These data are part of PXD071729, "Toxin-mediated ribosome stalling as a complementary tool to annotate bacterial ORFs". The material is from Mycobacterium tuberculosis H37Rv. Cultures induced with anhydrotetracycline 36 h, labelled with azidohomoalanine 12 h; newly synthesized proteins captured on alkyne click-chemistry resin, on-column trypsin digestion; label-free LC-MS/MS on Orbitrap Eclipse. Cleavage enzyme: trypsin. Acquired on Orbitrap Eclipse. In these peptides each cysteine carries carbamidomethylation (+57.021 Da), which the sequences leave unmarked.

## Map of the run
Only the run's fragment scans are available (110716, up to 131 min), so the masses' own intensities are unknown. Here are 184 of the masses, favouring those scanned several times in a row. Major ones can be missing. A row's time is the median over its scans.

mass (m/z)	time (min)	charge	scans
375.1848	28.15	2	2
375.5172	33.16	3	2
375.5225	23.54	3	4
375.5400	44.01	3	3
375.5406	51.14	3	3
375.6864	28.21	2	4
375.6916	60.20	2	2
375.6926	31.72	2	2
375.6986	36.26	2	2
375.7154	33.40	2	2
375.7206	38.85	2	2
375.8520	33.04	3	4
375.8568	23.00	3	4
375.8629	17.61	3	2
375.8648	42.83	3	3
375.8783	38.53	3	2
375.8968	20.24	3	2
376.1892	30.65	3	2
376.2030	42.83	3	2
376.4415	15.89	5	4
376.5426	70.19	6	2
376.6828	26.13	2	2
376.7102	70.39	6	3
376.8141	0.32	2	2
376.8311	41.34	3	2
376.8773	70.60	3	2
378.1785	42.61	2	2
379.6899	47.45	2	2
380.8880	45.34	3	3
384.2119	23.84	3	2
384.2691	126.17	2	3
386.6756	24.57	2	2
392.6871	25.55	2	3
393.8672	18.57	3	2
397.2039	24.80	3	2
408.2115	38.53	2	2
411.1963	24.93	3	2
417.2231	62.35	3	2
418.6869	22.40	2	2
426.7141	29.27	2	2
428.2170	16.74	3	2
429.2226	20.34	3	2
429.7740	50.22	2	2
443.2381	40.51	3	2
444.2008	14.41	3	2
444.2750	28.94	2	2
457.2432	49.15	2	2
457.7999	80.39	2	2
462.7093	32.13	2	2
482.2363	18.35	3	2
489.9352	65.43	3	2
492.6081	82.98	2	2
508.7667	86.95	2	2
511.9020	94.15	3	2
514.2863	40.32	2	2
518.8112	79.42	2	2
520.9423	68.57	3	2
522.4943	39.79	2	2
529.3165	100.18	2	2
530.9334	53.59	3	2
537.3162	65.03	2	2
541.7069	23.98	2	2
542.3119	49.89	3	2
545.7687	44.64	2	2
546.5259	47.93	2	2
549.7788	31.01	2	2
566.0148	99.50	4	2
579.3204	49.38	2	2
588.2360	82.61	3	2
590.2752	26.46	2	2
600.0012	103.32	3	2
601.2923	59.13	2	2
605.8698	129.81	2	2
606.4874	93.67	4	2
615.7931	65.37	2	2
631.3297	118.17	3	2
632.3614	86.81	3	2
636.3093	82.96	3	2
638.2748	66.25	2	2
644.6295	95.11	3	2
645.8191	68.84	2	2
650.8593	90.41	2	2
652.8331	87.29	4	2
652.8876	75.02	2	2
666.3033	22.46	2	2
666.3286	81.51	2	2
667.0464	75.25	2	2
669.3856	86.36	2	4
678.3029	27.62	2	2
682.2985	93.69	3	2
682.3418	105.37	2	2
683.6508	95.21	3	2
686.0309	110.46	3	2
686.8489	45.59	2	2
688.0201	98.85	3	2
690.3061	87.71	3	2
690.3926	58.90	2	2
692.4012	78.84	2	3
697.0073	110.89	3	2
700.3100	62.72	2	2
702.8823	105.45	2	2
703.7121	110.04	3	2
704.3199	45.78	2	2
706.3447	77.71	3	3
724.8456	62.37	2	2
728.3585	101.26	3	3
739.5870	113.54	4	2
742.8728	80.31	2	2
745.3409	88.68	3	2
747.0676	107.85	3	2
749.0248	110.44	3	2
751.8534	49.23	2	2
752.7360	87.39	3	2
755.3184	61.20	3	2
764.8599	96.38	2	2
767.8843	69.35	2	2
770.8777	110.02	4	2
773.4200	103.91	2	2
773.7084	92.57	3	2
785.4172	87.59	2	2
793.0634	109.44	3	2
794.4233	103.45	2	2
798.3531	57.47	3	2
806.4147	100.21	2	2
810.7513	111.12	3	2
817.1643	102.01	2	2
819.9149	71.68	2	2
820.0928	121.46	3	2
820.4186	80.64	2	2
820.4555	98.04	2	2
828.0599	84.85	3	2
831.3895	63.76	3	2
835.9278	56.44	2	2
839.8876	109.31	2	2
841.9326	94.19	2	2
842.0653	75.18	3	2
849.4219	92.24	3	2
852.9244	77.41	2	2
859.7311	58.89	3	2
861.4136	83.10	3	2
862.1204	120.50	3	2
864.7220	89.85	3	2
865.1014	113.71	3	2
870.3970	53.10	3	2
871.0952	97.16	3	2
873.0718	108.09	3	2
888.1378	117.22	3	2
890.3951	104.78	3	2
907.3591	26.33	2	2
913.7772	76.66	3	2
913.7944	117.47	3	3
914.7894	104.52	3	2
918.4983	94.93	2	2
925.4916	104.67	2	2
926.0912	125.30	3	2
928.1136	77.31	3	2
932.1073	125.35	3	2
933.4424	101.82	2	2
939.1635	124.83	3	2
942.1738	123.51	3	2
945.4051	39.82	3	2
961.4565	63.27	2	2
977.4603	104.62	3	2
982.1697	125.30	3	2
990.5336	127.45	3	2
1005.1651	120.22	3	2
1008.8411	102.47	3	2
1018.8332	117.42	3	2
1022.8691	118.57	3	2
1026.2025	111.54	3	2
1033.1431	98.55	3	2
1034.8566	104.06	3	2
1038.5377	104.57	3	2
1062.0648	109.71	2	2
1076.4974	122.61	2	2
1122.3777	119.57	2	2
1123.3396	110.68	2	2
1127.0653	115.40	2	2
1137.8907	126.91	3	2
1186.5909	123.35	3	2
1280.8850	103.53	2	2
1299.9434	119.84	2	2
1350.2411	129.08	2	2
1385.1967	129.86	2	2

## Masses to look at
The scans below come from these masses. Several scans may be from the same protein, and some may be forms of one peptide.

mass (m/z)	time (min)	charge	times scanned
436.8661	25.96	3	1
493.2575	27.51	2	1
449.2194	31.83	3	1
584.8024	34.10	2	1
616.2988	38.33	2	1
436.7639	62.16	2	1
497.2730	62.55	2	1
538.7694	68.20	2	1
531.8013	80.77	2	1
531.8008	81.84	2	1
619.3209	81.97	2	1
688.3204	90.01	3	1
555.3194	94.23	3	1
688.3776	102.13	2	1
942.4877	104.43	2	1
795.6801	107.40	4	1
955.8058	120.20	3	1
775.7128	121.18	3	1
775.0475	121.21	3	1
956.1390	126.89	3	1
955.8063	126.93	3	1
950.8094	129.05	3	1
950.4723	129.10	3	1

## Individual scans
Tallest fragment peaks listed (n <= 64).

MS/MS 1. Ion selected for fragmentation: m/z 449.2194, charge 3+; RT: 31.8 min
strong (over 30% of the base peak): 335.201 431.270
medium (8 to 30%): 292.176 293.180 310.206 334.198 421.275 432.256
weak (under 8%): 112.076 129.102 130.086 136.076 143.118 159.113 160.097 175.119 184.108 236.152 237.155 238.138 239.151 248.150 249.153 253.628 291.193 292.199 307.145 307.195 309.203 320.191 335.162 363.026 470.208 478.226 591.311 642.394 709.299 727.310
Fragment matches: immonium Y (136.076); y1 (175.119); b4²⁺ (253.628); b5²⁺ (335.162); y7²⁺ (478.226)
Top hit: HRPDYLQTCR
Match probability: 90%
Other candidates: n/a

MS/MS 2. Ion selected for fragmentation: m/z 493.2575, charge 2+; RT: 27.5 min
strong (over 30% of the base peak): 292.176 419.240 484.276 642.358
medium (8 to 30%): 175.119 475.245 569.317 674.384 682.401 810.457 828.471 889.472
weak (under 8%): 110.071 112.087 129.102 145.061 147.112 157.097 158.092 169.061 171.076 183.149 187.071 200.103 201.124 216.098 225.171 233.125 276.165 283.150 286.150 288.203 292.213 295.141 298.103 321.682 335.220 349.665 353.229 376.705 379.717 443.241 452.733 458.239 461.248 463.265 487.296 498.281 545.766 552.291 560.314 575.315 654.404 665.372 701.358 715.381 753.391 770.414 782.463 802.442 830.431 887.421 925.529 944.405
Fragment matches: immonium R-NH3 (112.087); b2 (145.061); y1-NH3 (158.092); y1 (175.119); b3 (216.098); y2 (288.203); y5²⁺ (321.682); y6-H2O²⁺ (376.705); y5 (642.358); y6-NH3 (753.391); y6 (770.414)
Top hit: SGAQPQEIR
Match probability: 99%
Other candidates: n/a
Looks chimeric with: RINNALQR/2 at m/z 492.79, with y4 (487.296); b4 (498.281); b5 (569.317); b6 (682.401); y6 (715.381); b7 (810.457); y7 (828.471)

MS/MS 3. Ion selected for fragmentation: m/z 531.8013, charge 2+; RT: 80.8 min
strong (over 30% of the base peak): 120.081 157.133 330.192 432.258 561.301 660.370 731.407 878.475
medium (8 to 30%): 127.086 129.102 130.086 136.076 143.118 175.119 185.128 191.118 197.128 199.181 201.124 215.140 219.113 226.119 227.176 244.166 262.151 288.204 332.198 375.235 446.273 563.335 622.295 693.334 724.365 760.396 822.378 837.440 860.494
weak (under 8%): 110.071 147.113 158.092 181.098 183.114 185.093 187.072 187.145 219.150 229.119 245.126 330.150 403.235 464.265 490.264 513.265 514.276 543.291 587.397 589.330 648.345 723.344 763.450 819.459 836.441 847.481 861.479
Fragment matches: immonium F (120.081); a2 (157.133); y1-NH3 (158.092); y1 (175.119); IS-H2O internal (183.114); b2 (185.128); EG internal (187.072); FA-CO internal (191.118); IS internal (201.124); FA internal (219.113); VE internal (229.119); y2-NH3 (245.126); y2 (262.151); b3 (332.198); y3 (375.235); b4 (403.235); y4 (432.258); y5-H2O (543.291); y5 (561.301); y6 (660.370); y7 (731.407); y8 (878.475)
Top hit: AIFAVEGISR
Match probability: 99%
Other candidates: n/a

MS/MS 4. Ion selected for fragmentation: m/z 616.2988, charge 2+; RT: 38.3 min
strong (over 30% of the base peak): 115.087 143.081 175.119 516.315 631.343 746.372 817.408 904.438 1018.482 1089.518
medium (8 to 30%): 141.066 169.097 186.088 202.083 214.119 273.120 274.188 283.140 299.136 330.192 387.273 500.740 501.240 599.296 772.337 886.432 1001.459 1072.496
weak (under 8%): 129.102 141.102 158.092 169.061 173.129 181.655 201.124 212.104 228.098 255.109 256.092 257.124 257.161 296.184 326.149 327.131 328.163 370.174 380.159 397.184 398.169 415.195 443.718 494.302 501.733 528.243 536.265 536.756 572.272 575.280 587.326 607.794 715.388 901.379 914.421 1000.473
Fragment matches: a2 (115.087); b2 (143.081); y1-NH3 (158.092); y1 (175.119); AN internal (186.088); NS internal (202.083); b3 (214.119); ANS-H2O internal (255.109); AAN internal (257.124); y2-NH3 (257.161); ANS internal (273.120); y2 (274.188); b4 (328.163); y3 (387.273); b5-H2O (397.184); b5-NH3 (398.169); b5 (415.195); y8-H2O²⁺ (443.718); y9-H2O²⁺ (500.740); y9-H2O²⁺ M+1 (501.240); y4 (516.315); y11-NH3²⁺ (572.272); y5 (631.343); y6 (746.372); y7 (817.408); y8-H2O (886.432); y8 (904.438); y9-H2O (1000.473); y9-NH3 (1001.459); y9 (1018.482); y10-NH3 (1072.496); y10 (1089.518)
Top hit: AAANSADDEIVR
Match probability: 99%
Other candidates: n/a

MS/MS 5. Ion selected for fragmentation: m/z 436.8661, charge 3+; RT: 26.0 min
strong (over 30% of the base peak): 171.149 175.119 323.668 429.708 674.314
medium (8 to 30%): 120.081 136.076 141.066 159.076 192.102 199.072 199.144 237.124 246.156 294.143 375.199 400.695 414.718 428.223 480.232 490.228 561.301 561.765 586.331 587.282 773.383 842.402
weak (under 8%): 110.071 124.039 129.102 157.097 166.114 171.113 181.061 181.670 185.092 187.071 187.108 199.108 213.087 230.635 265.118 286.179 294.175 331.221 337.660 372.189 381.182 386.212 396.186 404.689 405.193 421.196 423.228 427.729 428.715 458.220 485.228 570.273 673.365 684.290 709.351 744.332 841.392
Fragment matches: immonium Y (136.076); a2 (159.076); y2²⁺ (166.114); y1 (175.119); b2 (187.071); y3²⁺ (230.635); y5²⁺ (323.668); y2 (331.221); y6²⁺ (381.182); y7-NH3²⁺ (421.196); y7²⁺ (429.708); y8²⁺ (480.232); y9²⁺ (561.765); y6-NH3 (744.332)
Top hit: GEYTPDGEERR
Match probability: 99%
Other candidates: n/a
Looks chimeric with: VVSPDEAR/2 at m/z 436.73, with b2 (199.144); y2 (246.156); b3 (286.179); y3 (375.199); y4 (490.228); y5 (587.282); y6 (674.314); y7 (773.383)

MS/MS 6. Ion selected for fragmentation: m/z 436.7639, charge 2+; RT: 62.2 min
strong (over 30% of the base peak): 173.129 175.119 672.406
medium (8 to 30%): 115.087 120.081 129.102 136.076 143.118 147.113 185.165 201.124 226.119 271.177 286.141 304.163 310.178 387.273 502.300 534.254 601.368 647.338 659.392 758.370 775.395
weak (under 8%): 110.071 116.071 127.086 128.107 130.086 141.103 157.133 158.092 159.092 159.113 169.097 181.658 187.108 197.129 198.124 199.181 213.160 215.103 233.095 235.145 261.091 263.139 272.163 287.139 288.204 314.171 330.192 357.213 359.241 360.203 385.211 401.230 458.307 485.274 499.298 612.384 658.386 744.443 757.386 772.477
Fragment matches: y1-NH3 (158.092); a2 (173.129); y1 (175.119); VL-CO internal (185.165); VD-CO internal (187.108); b2 (201.124); VL internal (213.160); VD internal (215.103); y2-NH3 (271.177); b3 (272.163); AVD internal (286.141); y2 (288.204); VDV internal (314.171); VAVD internal (385.211); y3 (387.273); y4-NH3 (485.274); y4 (502.300); y5 (601.368); y6 (672.406)
Top hit: TVAVDVLR
Match probability: 99%
Other candidates: n/a

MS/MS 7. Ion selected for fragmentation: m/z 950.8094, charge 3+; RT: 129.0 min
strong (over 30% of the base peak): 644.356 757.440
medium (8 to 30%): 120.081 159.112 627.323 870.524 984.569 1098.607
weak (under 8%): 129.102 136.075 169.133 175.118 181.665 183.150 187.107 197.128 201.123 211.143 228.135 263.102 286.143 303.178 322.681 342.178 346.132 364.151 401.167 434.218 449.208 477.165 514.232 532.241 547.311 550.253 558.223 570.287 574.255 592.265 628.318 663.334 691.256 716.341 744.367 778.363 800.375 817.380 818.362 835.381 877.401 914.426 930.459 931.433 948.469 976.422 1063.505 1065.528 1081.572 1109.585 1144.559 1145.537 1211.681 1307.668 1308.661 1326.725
Fragment matches: immonium F (120.081); a2 (159.112); y1 (175.118); LP-CO internal (183.150); b2 (187.107); LP internal (211.143); IN internal (228.135); FD internal (263.102); y2 (303.178); y5²⁺ (322.681); INN internal (342.178); FDT internal (364.151); DGID internal (401.167); y3 (434.218); b4 (449.208); MTED internal (477.165); b5-H2O (532.241); y4 (547.311); b5 (550.253); y5-NH3 (627.323); y5 (644.356); b6 (663.334); y6 (757.440); b7 (778.363); b8-H2O (817.380); b8 (835.381); y7 (870.524); b9-H2O (930.459); b9 (948.469); y8 (984.569); b10 (1063.505); y9-NH3 (1081.572); y9 (1098.607); b11-H2O (1144.559); y10 (1211.681); y11 (1326.725)
Top hit: SVFDTLDGIDVMTEDINNLLPLMQR with an M+1 precursor
Match probability: 99%
Other candidates: n/a

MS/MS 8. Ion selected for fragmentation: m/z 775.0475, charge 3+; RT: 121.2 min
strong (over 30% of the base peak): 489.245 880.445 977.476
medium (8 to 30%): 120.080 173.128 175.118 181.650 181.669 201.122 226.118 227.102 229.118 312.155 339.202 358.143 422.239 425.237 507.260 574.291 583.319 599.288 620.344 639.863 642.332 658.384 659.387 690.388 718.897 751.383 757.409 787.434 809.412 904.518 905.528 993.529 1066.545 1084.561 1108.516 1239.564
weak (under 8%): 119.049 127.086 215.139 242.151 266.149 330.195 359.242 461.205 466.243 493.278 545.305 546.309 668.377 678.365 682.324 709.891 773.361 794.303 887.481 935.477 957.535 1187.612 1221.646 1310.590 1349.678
Fragment matches: a2 (201.122); b2 (229.118); b3-H2O (312.155); PQL internal (339.202); MPE internal (358.143); b4-H2O (425.237); DTLM internal (461.205); y8²⁺ (489.245); y4 (507.260); b5 (574.291); PEMIQ internal (599.288); y5 (620.344); PQLTAM internal (642.332); y6 (751.383); y8 (977.476); b10-H2O (1066.545); b10 (1084.561); y9 (1108.516); y10 (1239.564); y11 (1310.590)
Top hit: LDTLMPQLTAMMPEMIQTMK
Match probability: 90%
Other candidates: n/a

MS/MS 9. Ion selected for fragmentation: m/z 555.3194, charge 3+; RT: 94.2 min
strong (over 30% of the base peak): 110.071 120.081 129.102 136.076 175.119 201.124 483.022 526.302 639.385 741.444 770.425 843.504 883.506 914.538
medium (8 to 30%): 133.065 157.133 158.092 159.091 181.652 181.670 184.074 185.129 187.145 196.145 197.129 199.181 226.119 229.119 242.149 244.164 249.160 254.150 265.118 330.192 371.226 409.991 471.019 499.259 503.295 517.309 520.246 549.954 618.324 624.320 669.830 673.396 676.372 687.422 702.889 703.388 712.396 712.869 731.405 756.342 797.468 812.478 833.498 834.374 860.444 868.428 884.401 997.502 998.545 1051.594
Fragment matches: immonium H (110.071); y1-NH3 (158.092); y1 (175.119); b3 (371.226); y10²⁺ (526.302); y6 (673.396); y13-H2O²⁺ (702.889); y13-H2O²⁺ M+1 (703.388); y8 (843.504); y9 (914.538); y10 (1051.594)
Top hit: LKEEIHAGINTGIIR
Match probability: 90%
Other candidates: n/a
Looks chimeric with: QLADLQHELDSLQR/3 at m/z 555.96, with b2 (242.149); y4 (503.295); y6 (731.405); y7 (860.444); y8 (997.502)

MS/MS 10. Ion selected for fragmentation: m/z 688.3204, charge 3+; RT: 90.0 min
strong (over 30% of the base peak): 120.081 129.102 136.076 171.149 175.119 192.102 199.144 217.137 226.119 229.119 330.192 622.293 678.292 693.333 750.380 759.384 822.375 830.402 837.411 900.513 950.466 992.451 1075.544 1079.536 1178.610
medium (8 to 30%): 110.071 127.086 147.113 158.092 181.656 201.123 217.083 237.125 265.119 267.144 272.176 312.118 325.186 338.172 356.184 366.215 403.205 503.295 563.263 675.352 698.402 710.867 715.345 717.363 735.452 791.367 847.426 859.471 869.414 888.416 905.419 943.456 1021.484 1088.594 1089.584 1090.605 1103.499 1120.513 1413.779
Fragment matches: y1-NH3 (158.092); y1 (175.119); a2 (217.137); y4 (563.263); y5 (678.292); b6 (715.345); y6 (791.367); y7 (905.419); b8 (943.456); y8 (992.451); y9-NH3 (1103.499); y9 (1120.513)
Top hit: MLEQVNDIQSNIDQMER
Match probability: 99%
Other candidates: n/a

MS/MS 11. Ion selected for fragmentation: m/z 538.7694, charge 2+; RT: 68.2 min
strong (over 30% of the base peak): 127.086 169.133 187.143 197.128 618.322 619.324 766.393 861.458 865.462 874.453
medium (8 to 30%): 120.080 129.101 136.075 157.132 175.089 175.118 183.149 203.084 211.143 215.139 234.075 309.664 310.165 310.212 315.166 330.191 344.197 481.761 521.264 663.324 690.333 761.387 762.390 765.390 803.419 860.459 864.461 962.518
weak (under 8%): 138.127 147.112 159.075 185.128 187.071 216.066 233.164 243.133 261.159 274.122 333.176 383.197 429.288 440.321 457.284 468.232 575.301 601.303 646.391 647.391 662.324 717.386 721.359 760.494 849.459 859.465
Fragment matches: y1-H2O (129.101); y1 (147.112); a2 (175.089); b2 (203.084); b3 (274.122); y3-H2O (315.166); y3 (333.176); y5 (575.301); y6 (690.333); y7 (803.419); y8 (874.453)
Top hit: AMALDELEGK
Match probability: 90%
Other candidates: n/a
Looks chimeric with: LPVFPSATSR/2 at m/z 537.80, with y1 (175.118); b2 (211.143); b3 (310.212); b4 (457.284); y5 (521.264); y6 (618.322); y7 (765.390); y8 (864.461)

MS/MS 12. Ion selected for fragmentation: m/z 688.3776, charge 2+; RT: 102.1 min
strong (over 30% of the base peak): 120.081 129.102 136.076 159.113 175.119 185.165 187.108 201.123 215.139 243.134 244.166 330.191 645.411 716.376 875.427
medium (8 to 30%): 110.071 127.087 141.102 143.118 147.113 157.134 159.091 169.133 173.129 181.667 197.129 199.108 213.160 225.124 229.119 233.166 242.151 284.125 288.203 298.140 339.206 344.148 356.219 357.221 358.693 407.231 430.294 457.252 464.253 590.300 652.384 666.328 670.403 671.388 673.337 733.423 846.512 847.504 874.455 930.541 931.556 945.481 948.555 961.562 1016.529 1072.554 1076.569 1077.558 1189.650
Fragment matches: y1-H2O (129.102); immonium Y (136.076); y1 (147.113); a2 (159.113); b2 (187.108); y2 (244.166); y6-NH3²⁺ (330.191); LDD internal (344.148); y3 (407.231); y4 (464.253); y7 (733.423); y8 (846.512); y10 (1076.569); y11 (1189.650)
Top hit: SVLDDLGLVGYPK
Match probability: 99%
Other candidates: n/a

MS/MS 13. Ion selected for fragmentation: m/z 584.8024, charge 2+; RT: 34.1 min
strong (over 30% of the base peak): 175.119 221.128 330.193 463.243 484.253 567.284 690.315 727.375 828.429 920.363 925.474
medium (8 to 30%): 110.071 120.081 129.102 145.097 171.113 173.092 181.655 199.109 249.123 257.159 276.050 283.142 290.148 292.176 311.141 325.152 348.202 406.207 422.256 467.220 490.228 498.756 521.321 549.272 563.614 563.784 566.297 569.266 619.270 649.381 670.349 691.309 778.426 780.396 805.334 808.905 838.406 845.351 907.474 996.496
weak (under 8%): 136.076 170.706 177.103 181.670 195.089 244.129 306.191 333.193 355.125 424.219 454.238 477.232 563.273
Fragment matches: a2 (145.097); b2 (173.092); y1 (175.119); b3 (244.129); y2 (290.148); y8-NH3²⁺ (406.207); b5-H2O (424.219); y9-H2O²⁺ (454.238); y9²⁺ (463.243); y4-NH3 (467.220); y4 (484.253); y10²⁺ (498.756); y5-NH3 (566.297); y6 (670.349); y7 (727.375); y8 (828.429); y9-H2O (907.474); y9 (925.474); y10 (996.496)
Top hit: TAAPTGSVPPDR
Match probability: 99%
Other candidates: n/a
Looks chimeric with: TFDDAEAEDR/2 at m/z 584.74, with b2 (249.123); y4 (490.228); y5 (619.270); y7 (805.334); y8 (920.363)

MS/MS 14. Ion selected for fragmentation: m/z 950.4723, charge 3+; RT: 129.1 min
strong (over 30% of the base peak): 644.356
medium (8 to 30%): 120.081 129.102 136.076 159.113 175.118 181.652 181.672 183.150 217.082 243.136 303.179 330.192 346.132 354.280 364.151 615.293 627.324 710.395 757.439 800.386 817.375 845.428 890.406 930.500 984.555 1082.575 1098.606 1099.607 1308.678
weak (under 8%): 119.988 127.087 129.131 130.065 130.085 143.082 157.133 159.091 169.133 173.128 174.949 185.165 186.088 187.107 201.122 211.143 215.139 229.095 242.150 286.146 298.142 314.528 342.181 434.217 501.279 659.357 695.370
Fragment matches: immonium F (120.081); a2 (159.113); y1 (175.118); LP-CO internal (183.150); b2 (187.107); LP internal (211.143); TL internal (215.139); DT internal (217.082); y2 (303.179); PLM internal (342.181); FDT internal (364.151); y3 (434.217); y5-NH3 (627.324); y5 (644.356); y6 (757.439); b8-H2O (817.375); y8 (984.555); y9 (1098.606); y9 M+1 (1099.607)
Top hit: SVFDTLDGIDVMTEDINNLLPLMQR
Match probability: 90%
Other candidates: n/a

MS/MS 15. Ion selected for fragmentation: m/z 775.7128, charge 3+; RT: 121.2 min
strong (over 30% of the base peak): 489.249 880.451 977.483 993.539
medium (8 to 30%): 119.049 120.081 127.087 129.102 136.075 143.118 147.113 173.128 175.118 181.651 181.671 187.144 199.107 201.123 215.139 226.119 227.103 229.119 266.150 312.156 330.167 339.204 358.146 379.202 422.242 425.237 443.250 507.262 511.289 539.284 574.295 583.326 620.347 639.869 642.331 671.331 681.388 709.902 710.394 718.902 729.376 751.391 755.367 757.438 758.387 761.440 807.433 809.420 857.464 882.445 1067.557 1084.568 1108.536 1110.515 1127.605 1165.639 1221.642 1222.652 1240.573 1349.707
Fragment matches: y1-H2O (129.102); y1 (147.113); a2 (201.123); b2 (229.119); b3-H2O (312.156); b3 (330.167); PQL internal (339.204); MPE internal (358.146); y3 (379.202); b4-H2O (425.237); b4 (443.250); y8²⁺ (489.249); y4 (507.262); PQLTA internal (511.289); b5 (574.295); y5 (620.347); PQLTAM internal (642.331); b6 (671.331); y6 (751.391); y8 (977.483); b10-NH3 (1067.557); b10 (1084.568); y9 (1108.536)
Top hit: LDTLMPQLTAMMPEMIQTMK with an M+2 precursor
Match probability: 98%
Other candidates: n/a

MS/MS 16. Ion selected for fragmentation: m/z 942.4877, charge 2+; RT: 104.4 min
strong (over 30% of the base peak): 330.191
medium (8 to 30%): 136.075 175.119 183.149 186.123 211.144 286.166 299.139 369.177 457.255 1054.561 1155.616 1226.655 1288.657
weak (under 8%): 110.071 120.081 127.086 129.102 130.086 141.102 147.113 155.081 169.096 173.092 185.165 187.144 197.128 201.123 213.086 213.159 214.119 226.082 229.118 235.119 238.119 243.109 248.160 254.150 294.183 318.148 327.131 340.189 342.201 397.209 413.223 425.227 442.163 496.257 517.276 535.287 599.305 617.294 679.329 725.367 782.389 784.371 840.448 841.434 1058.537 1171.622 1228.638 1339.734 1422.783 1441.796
Fragment matches: immonium F (120.081); y1-H2O (129.102); y1-NH3 (130.086); immonium Y (136.075); y1 (147.113); b3-H2O (238.119); y2 (294.183); y3 (425.227); y4 (496.257); y7 (725.367); y8 (782.389); y10 (1058.537); y11 (1171.622)
Top hit: GTPLEGSAIYLGGTAAMFK
Match probability: 90%
Other candidates: n/a

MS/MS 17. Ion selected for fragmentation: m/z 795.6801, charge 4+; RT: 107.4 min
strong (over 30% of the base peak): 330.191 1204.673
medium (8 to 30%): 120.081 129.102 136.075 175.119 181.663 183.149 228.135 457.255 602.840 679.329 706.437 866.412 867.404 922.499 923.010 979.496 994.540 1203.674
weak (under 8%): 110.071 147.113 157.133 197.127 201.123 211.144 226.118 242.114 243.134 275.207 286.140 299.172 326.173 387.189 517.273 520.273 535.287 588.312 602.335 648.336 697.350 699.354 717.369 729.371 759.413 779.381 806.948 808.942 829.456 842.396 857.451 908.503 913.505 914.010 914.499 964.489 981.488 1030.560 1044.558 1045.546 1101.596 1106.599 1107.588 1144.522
Fragment matches: immonium H (110.071); immonium F (120.081); y1-H2O (129.102); y1 (147.113); b2 (228.135); b3 (299.172); y5 (520.273); y6 (648.336); y7 (779.381); b16-NH3²⁺ (857.451); y8 (866.412); b17-H2O²⁺ (913.505); b17-H2O²⁺ M+1 (914.010); b17²⁺ (922.499); y9 (979.496); b19²⁺ (1044.558)
Top hit: VQAITRPDGKPIEHTSIPFLISMQGTSQK
Match probability: 90%
Other candidates: n/a

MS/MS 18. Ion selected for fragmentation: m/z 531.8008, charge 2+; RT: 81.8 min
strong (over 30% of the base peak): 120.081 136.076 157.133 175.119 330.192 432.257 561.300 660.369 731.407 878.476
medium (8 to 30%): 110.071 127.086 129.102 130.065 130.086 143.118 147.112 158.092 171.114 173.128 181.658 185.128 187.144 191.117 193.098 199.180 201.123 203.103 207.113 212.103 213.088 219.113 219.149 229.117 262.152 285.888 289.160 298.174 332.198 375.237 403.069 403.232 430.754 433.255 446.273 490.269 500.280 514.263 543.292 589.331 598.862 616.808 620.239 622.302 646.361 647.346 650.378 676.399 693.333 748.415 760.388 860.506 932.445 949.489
Same precursor as scan 3. The peaks in common include scan 3's y1, y2, y3, y4, y5, y6, y7 and y8.
Fragment matches: immonium F (120.081); AV-CO internal (143.118); a2 (157.133); y1-NH3 (158.092); AV internal (171.114); IS-CO internal (173.128); y1 (175.119); b2 (185.128); FA-CO internal (191.117); IS internal (201.123); FA internal (219.113); VE internal (229.117); y2 (262.152); b3 (332.198); y3 (375.237); b4 (403.232); y4 (432.257); y5-H2O (543.292); y5 (561.300); y6 (660.369); y7 (731.407); y8 (878.476)
Top hit: AIFAVEGISR
Match probability: 99%
Other candidates: n/a

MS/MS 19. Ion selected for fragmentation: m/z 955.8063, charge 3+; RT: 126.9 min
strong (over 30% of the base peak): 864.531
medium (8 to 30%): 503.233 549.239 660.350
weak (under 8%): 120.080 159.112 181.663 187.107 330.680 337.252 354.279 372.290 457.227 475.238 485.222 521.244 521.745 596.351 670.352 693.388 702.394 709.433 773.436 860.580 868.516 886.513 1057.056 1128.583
Compared with scan 14, this peptide measures about 16.00 Da heavier. Shared peaks include that scan's b2. Shifted by that mass: that scan's y5 to 660.350, y6 to 773.436.
Fragment matches: immonium F (120.080); a2 (159.112); b2 (187.107); y5²⁺ (330.680); y5-CH4SO (596.351); y5 (660.350); y6-CH4SO (709.433); y6 (773.436); y7 (886.513)
Top hit: SVFDTLDGIDVMTEDINNLLPLM(+15.99)QR
Match probability: 60%
Other candidates: n/a

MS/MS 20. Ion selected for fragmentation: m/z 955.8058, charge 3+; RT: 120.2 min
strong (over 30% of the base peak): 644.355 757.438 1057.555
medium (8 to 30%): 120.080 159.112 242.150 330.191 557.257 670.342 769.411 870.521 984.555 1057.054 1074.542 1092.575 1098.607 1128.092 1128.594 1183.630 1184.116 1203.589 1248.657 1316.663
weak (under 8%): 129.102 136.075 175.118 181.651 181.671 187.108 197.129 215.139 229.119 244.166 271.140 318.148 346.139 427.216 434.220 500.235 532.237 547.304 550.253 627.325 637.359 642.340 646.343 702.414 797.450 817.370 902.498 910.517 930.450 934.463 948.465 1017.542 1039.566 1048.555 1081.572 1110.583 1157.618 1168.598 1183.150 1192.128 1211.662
Relative to scan 14, this peptide measures about 16.00 Da heavier. Recurring here: scan 14's b2, y1, y3, y5, y6, y8 and y9.
Fragment matches: immonium F (120.080); a2 (159.112); y1 (175.118); b2 (187.108); y3 (434.220); b5-H2O (532.237); y4 (547.304); b5 (550.253); y5-NH3 (627.325); y5 (644.355); y6 (757.438); b8-H2O (817.370); y7 (870.521); b9-H2O (930.450); b9 (948.465); y8 (984.555); y9-NH3 (1081.572); y9 (1098.607)
Top hit: SVFDTLDGIDVM(+15.99)TEDINNLLPLMQR
Match probability: 90%
Other candidates: n/a

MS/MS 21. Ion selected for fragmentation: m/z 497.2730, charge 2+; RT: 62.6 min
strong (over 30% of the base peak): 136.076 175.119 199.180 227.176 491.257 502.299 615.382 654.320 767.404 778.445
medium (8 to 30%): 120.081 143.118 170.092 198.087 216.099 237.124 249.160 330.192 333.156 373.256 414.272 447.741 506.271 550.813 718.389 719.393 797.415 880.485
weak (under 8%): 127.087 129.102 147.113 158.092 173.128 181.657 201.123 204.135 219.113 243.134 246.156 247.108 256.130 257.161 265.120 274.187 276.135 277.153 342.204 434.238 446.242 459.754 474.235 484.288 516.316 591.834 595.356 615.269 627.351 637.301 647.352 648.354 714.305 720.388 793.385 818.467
Fragment matches: immonium Y (136.076); y1-NH3 (158.092); y1 (175.119); b3-H2O (198.087); b3 (216.099); y2-NH3 (257.161); y2 (274.187); LEV internal (342.204); y3 (373.256); y8-H2O²⁺ (459.754); b5-H2O (474.235); y4-H2O (484.288); y4 (502.299); y5 (615.382); y6 (778.445)
Top hit: GGTYLEVVR
Match probability: 99%
Other candidates: n/a

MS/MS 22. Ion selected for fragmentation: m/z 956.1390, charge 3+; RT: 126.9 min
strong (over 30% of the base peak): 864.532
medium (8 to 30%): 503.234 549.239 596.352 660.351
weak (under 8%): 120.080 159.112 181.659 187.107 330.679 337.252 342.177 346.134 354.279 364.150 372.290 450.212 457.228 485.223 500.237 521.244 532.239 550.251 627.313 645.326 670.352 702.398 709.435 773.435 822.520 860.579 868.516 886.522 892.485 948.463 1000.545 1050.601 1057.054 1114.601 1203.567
Fragment matches: immonium F (120.080); a2 (159.112); b2 (187.107); y5²⁺ (330.679); y3 (450.212); b5-H2O (532.239); b5 (550.251); y5-CH4SO (596.352); b6-H2O (645.326); y5 (660.351); y6-CH4SO (709.435); y6 (773.435); y7-CH4SO (822.520); y7 (886.522); b9 (948.463); y9-CH4SO (1050.601); y9 (1114.601)
Top hit: SVFDTLDGIDVMTEDINNLLPLM(+15.99)QR with an M+1 precursor
Match probability: 90%
Other candidates: n/a

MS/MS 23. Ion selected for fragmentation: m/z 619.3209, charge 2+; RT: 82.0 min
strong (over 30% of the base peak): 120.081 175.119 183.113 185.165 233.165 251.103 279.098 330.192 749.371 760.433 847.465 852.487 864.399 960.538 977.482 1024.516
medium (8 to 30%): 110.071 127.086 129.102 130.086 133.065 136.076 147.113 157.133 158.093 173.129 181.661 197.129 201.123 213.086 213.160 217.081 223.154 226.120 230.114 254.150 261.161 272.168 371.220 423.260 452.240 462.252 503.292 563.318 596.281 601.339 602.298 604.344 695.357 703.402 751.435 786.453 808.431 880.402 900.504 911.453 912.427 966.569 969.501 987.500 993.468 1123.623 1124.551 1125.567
Fragment matches: immonium F (120.081); y1-NH3 (158.093); y1 (175.119); a2 (233.165); b2 (261.161); y5 (602.298); y6 (749.371); y7 (864.399); y8 (977.482); y9 (1124.551)
Top hit: IFIDFNQNAR
Match probability: 99%
Other candidates: n/a
Looks chimeric with: DYLSGVTSQLR/2 at m/z 619.82, with b2 (279.098); y4 (503.292); y5 (604.344); y7 (760.433); y8 (847.465)

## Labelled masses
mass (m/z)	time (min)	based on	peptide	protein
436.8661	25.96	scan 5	GEYTPDGEERR	Rv0669c
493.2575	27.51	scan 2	SGAQPQEIR	RNA-binding protein (O53977)
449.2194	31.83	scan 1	HRPDYLQTCR	DNA ligase D polymerase domain-containing protein (O69697)
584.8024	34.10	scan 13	TAAPTGSVPPDR	mmpL5
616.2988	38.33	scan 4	AAANSADDEIVR	RNA-binding protein (O53977)
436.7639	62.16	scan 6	TVAVDVLR	DNA ligase D polymerase domain-containing protein (O69697)
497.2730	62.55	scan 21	GGTYLEVVR	Rv0669c
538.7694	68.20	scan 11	AMALDELEGK	VWA domain-containing protein (P71923)
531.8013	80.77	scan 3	AIFAVEGISR	mmpL5
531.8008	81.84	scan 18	AIFAVEGISR	mmpL5
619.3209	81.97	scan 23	IFIDFNQNAR	DNA ligase D polymerase domain-containing protein (O69697)
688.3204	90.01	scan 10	MLEQVNDIQSNIDQMER	mmpL5
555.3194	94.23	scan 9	LKEEIHAGINTGIIR	mmpL5
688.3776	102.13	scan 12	SVLDDLGLVGYPK	DNA ligase D polymerase domain-containing protein (O69697)
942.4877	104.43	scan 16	GTPLEGSAIYLGGTAAMFK	mmpL5
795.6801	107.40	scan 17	VQAITRPDGKPIEHTSIPFLISMQGTSQK	mmpL5
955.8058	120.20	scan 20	SVFDTLDGIDVM(+15.99)TEDINNLLPLMQR	mmpL5
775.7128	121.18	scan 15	LDTLMPQLTAMMPEMIQTMK with an M+2 precursor	mmpL5
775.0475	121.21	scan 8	LDTLMPQLTAMMPEMIQTMK	mmpL5
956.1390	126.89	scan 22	SVFDTLDGIDVMTEDINNLLPLM(+15.99)QR with an M+1 precursor	mmpL5
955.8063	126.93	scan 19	SVFDTLDGIDVMTEDINNLLPLM(+15.99)QR (uncertain)	mmpL5, if the peptide is right
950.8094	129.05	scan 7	SVFDTLDGIDVMTEDINNLLPLMQR with an M+1 precursor	mmpL5
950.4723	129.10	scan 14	SVFDTLDGIDVMTEDINNLLPLMQR	mmpL5

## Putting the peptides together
- Scans 1, 6, 12 and 23: 4 peptides of DNA ligase D polymerase domain-containing protein (Rv3730c, O69697). These scans cover residues 80-89, 153-173 and 227-236 of its 346 residues.
- Scans 2 and 4: 2 peptides of RNA-binding protein (Rv1976c, O53977). These scans cover residues 71-82 and 86-94 of its 135 residues.
- Scans 3, 7, 8, 9, 10, 13, 14, 15, 16, 17, 18, 20 and 22: 8 peptides of Siderophore exporter MmpL5 (mmpL5, P9WJV1). These scans cover residues 6-17, 471-509, 522-538, 602-646, 748-766 and 858-872 of its 964 residues. Scan 19 may belong here too.
- Scans 5 and 21: 2 peptides of Neutral ceramidase (Rv0669c, O06769). These scans cover residues 317-327 and 555-563 of its 637 residues.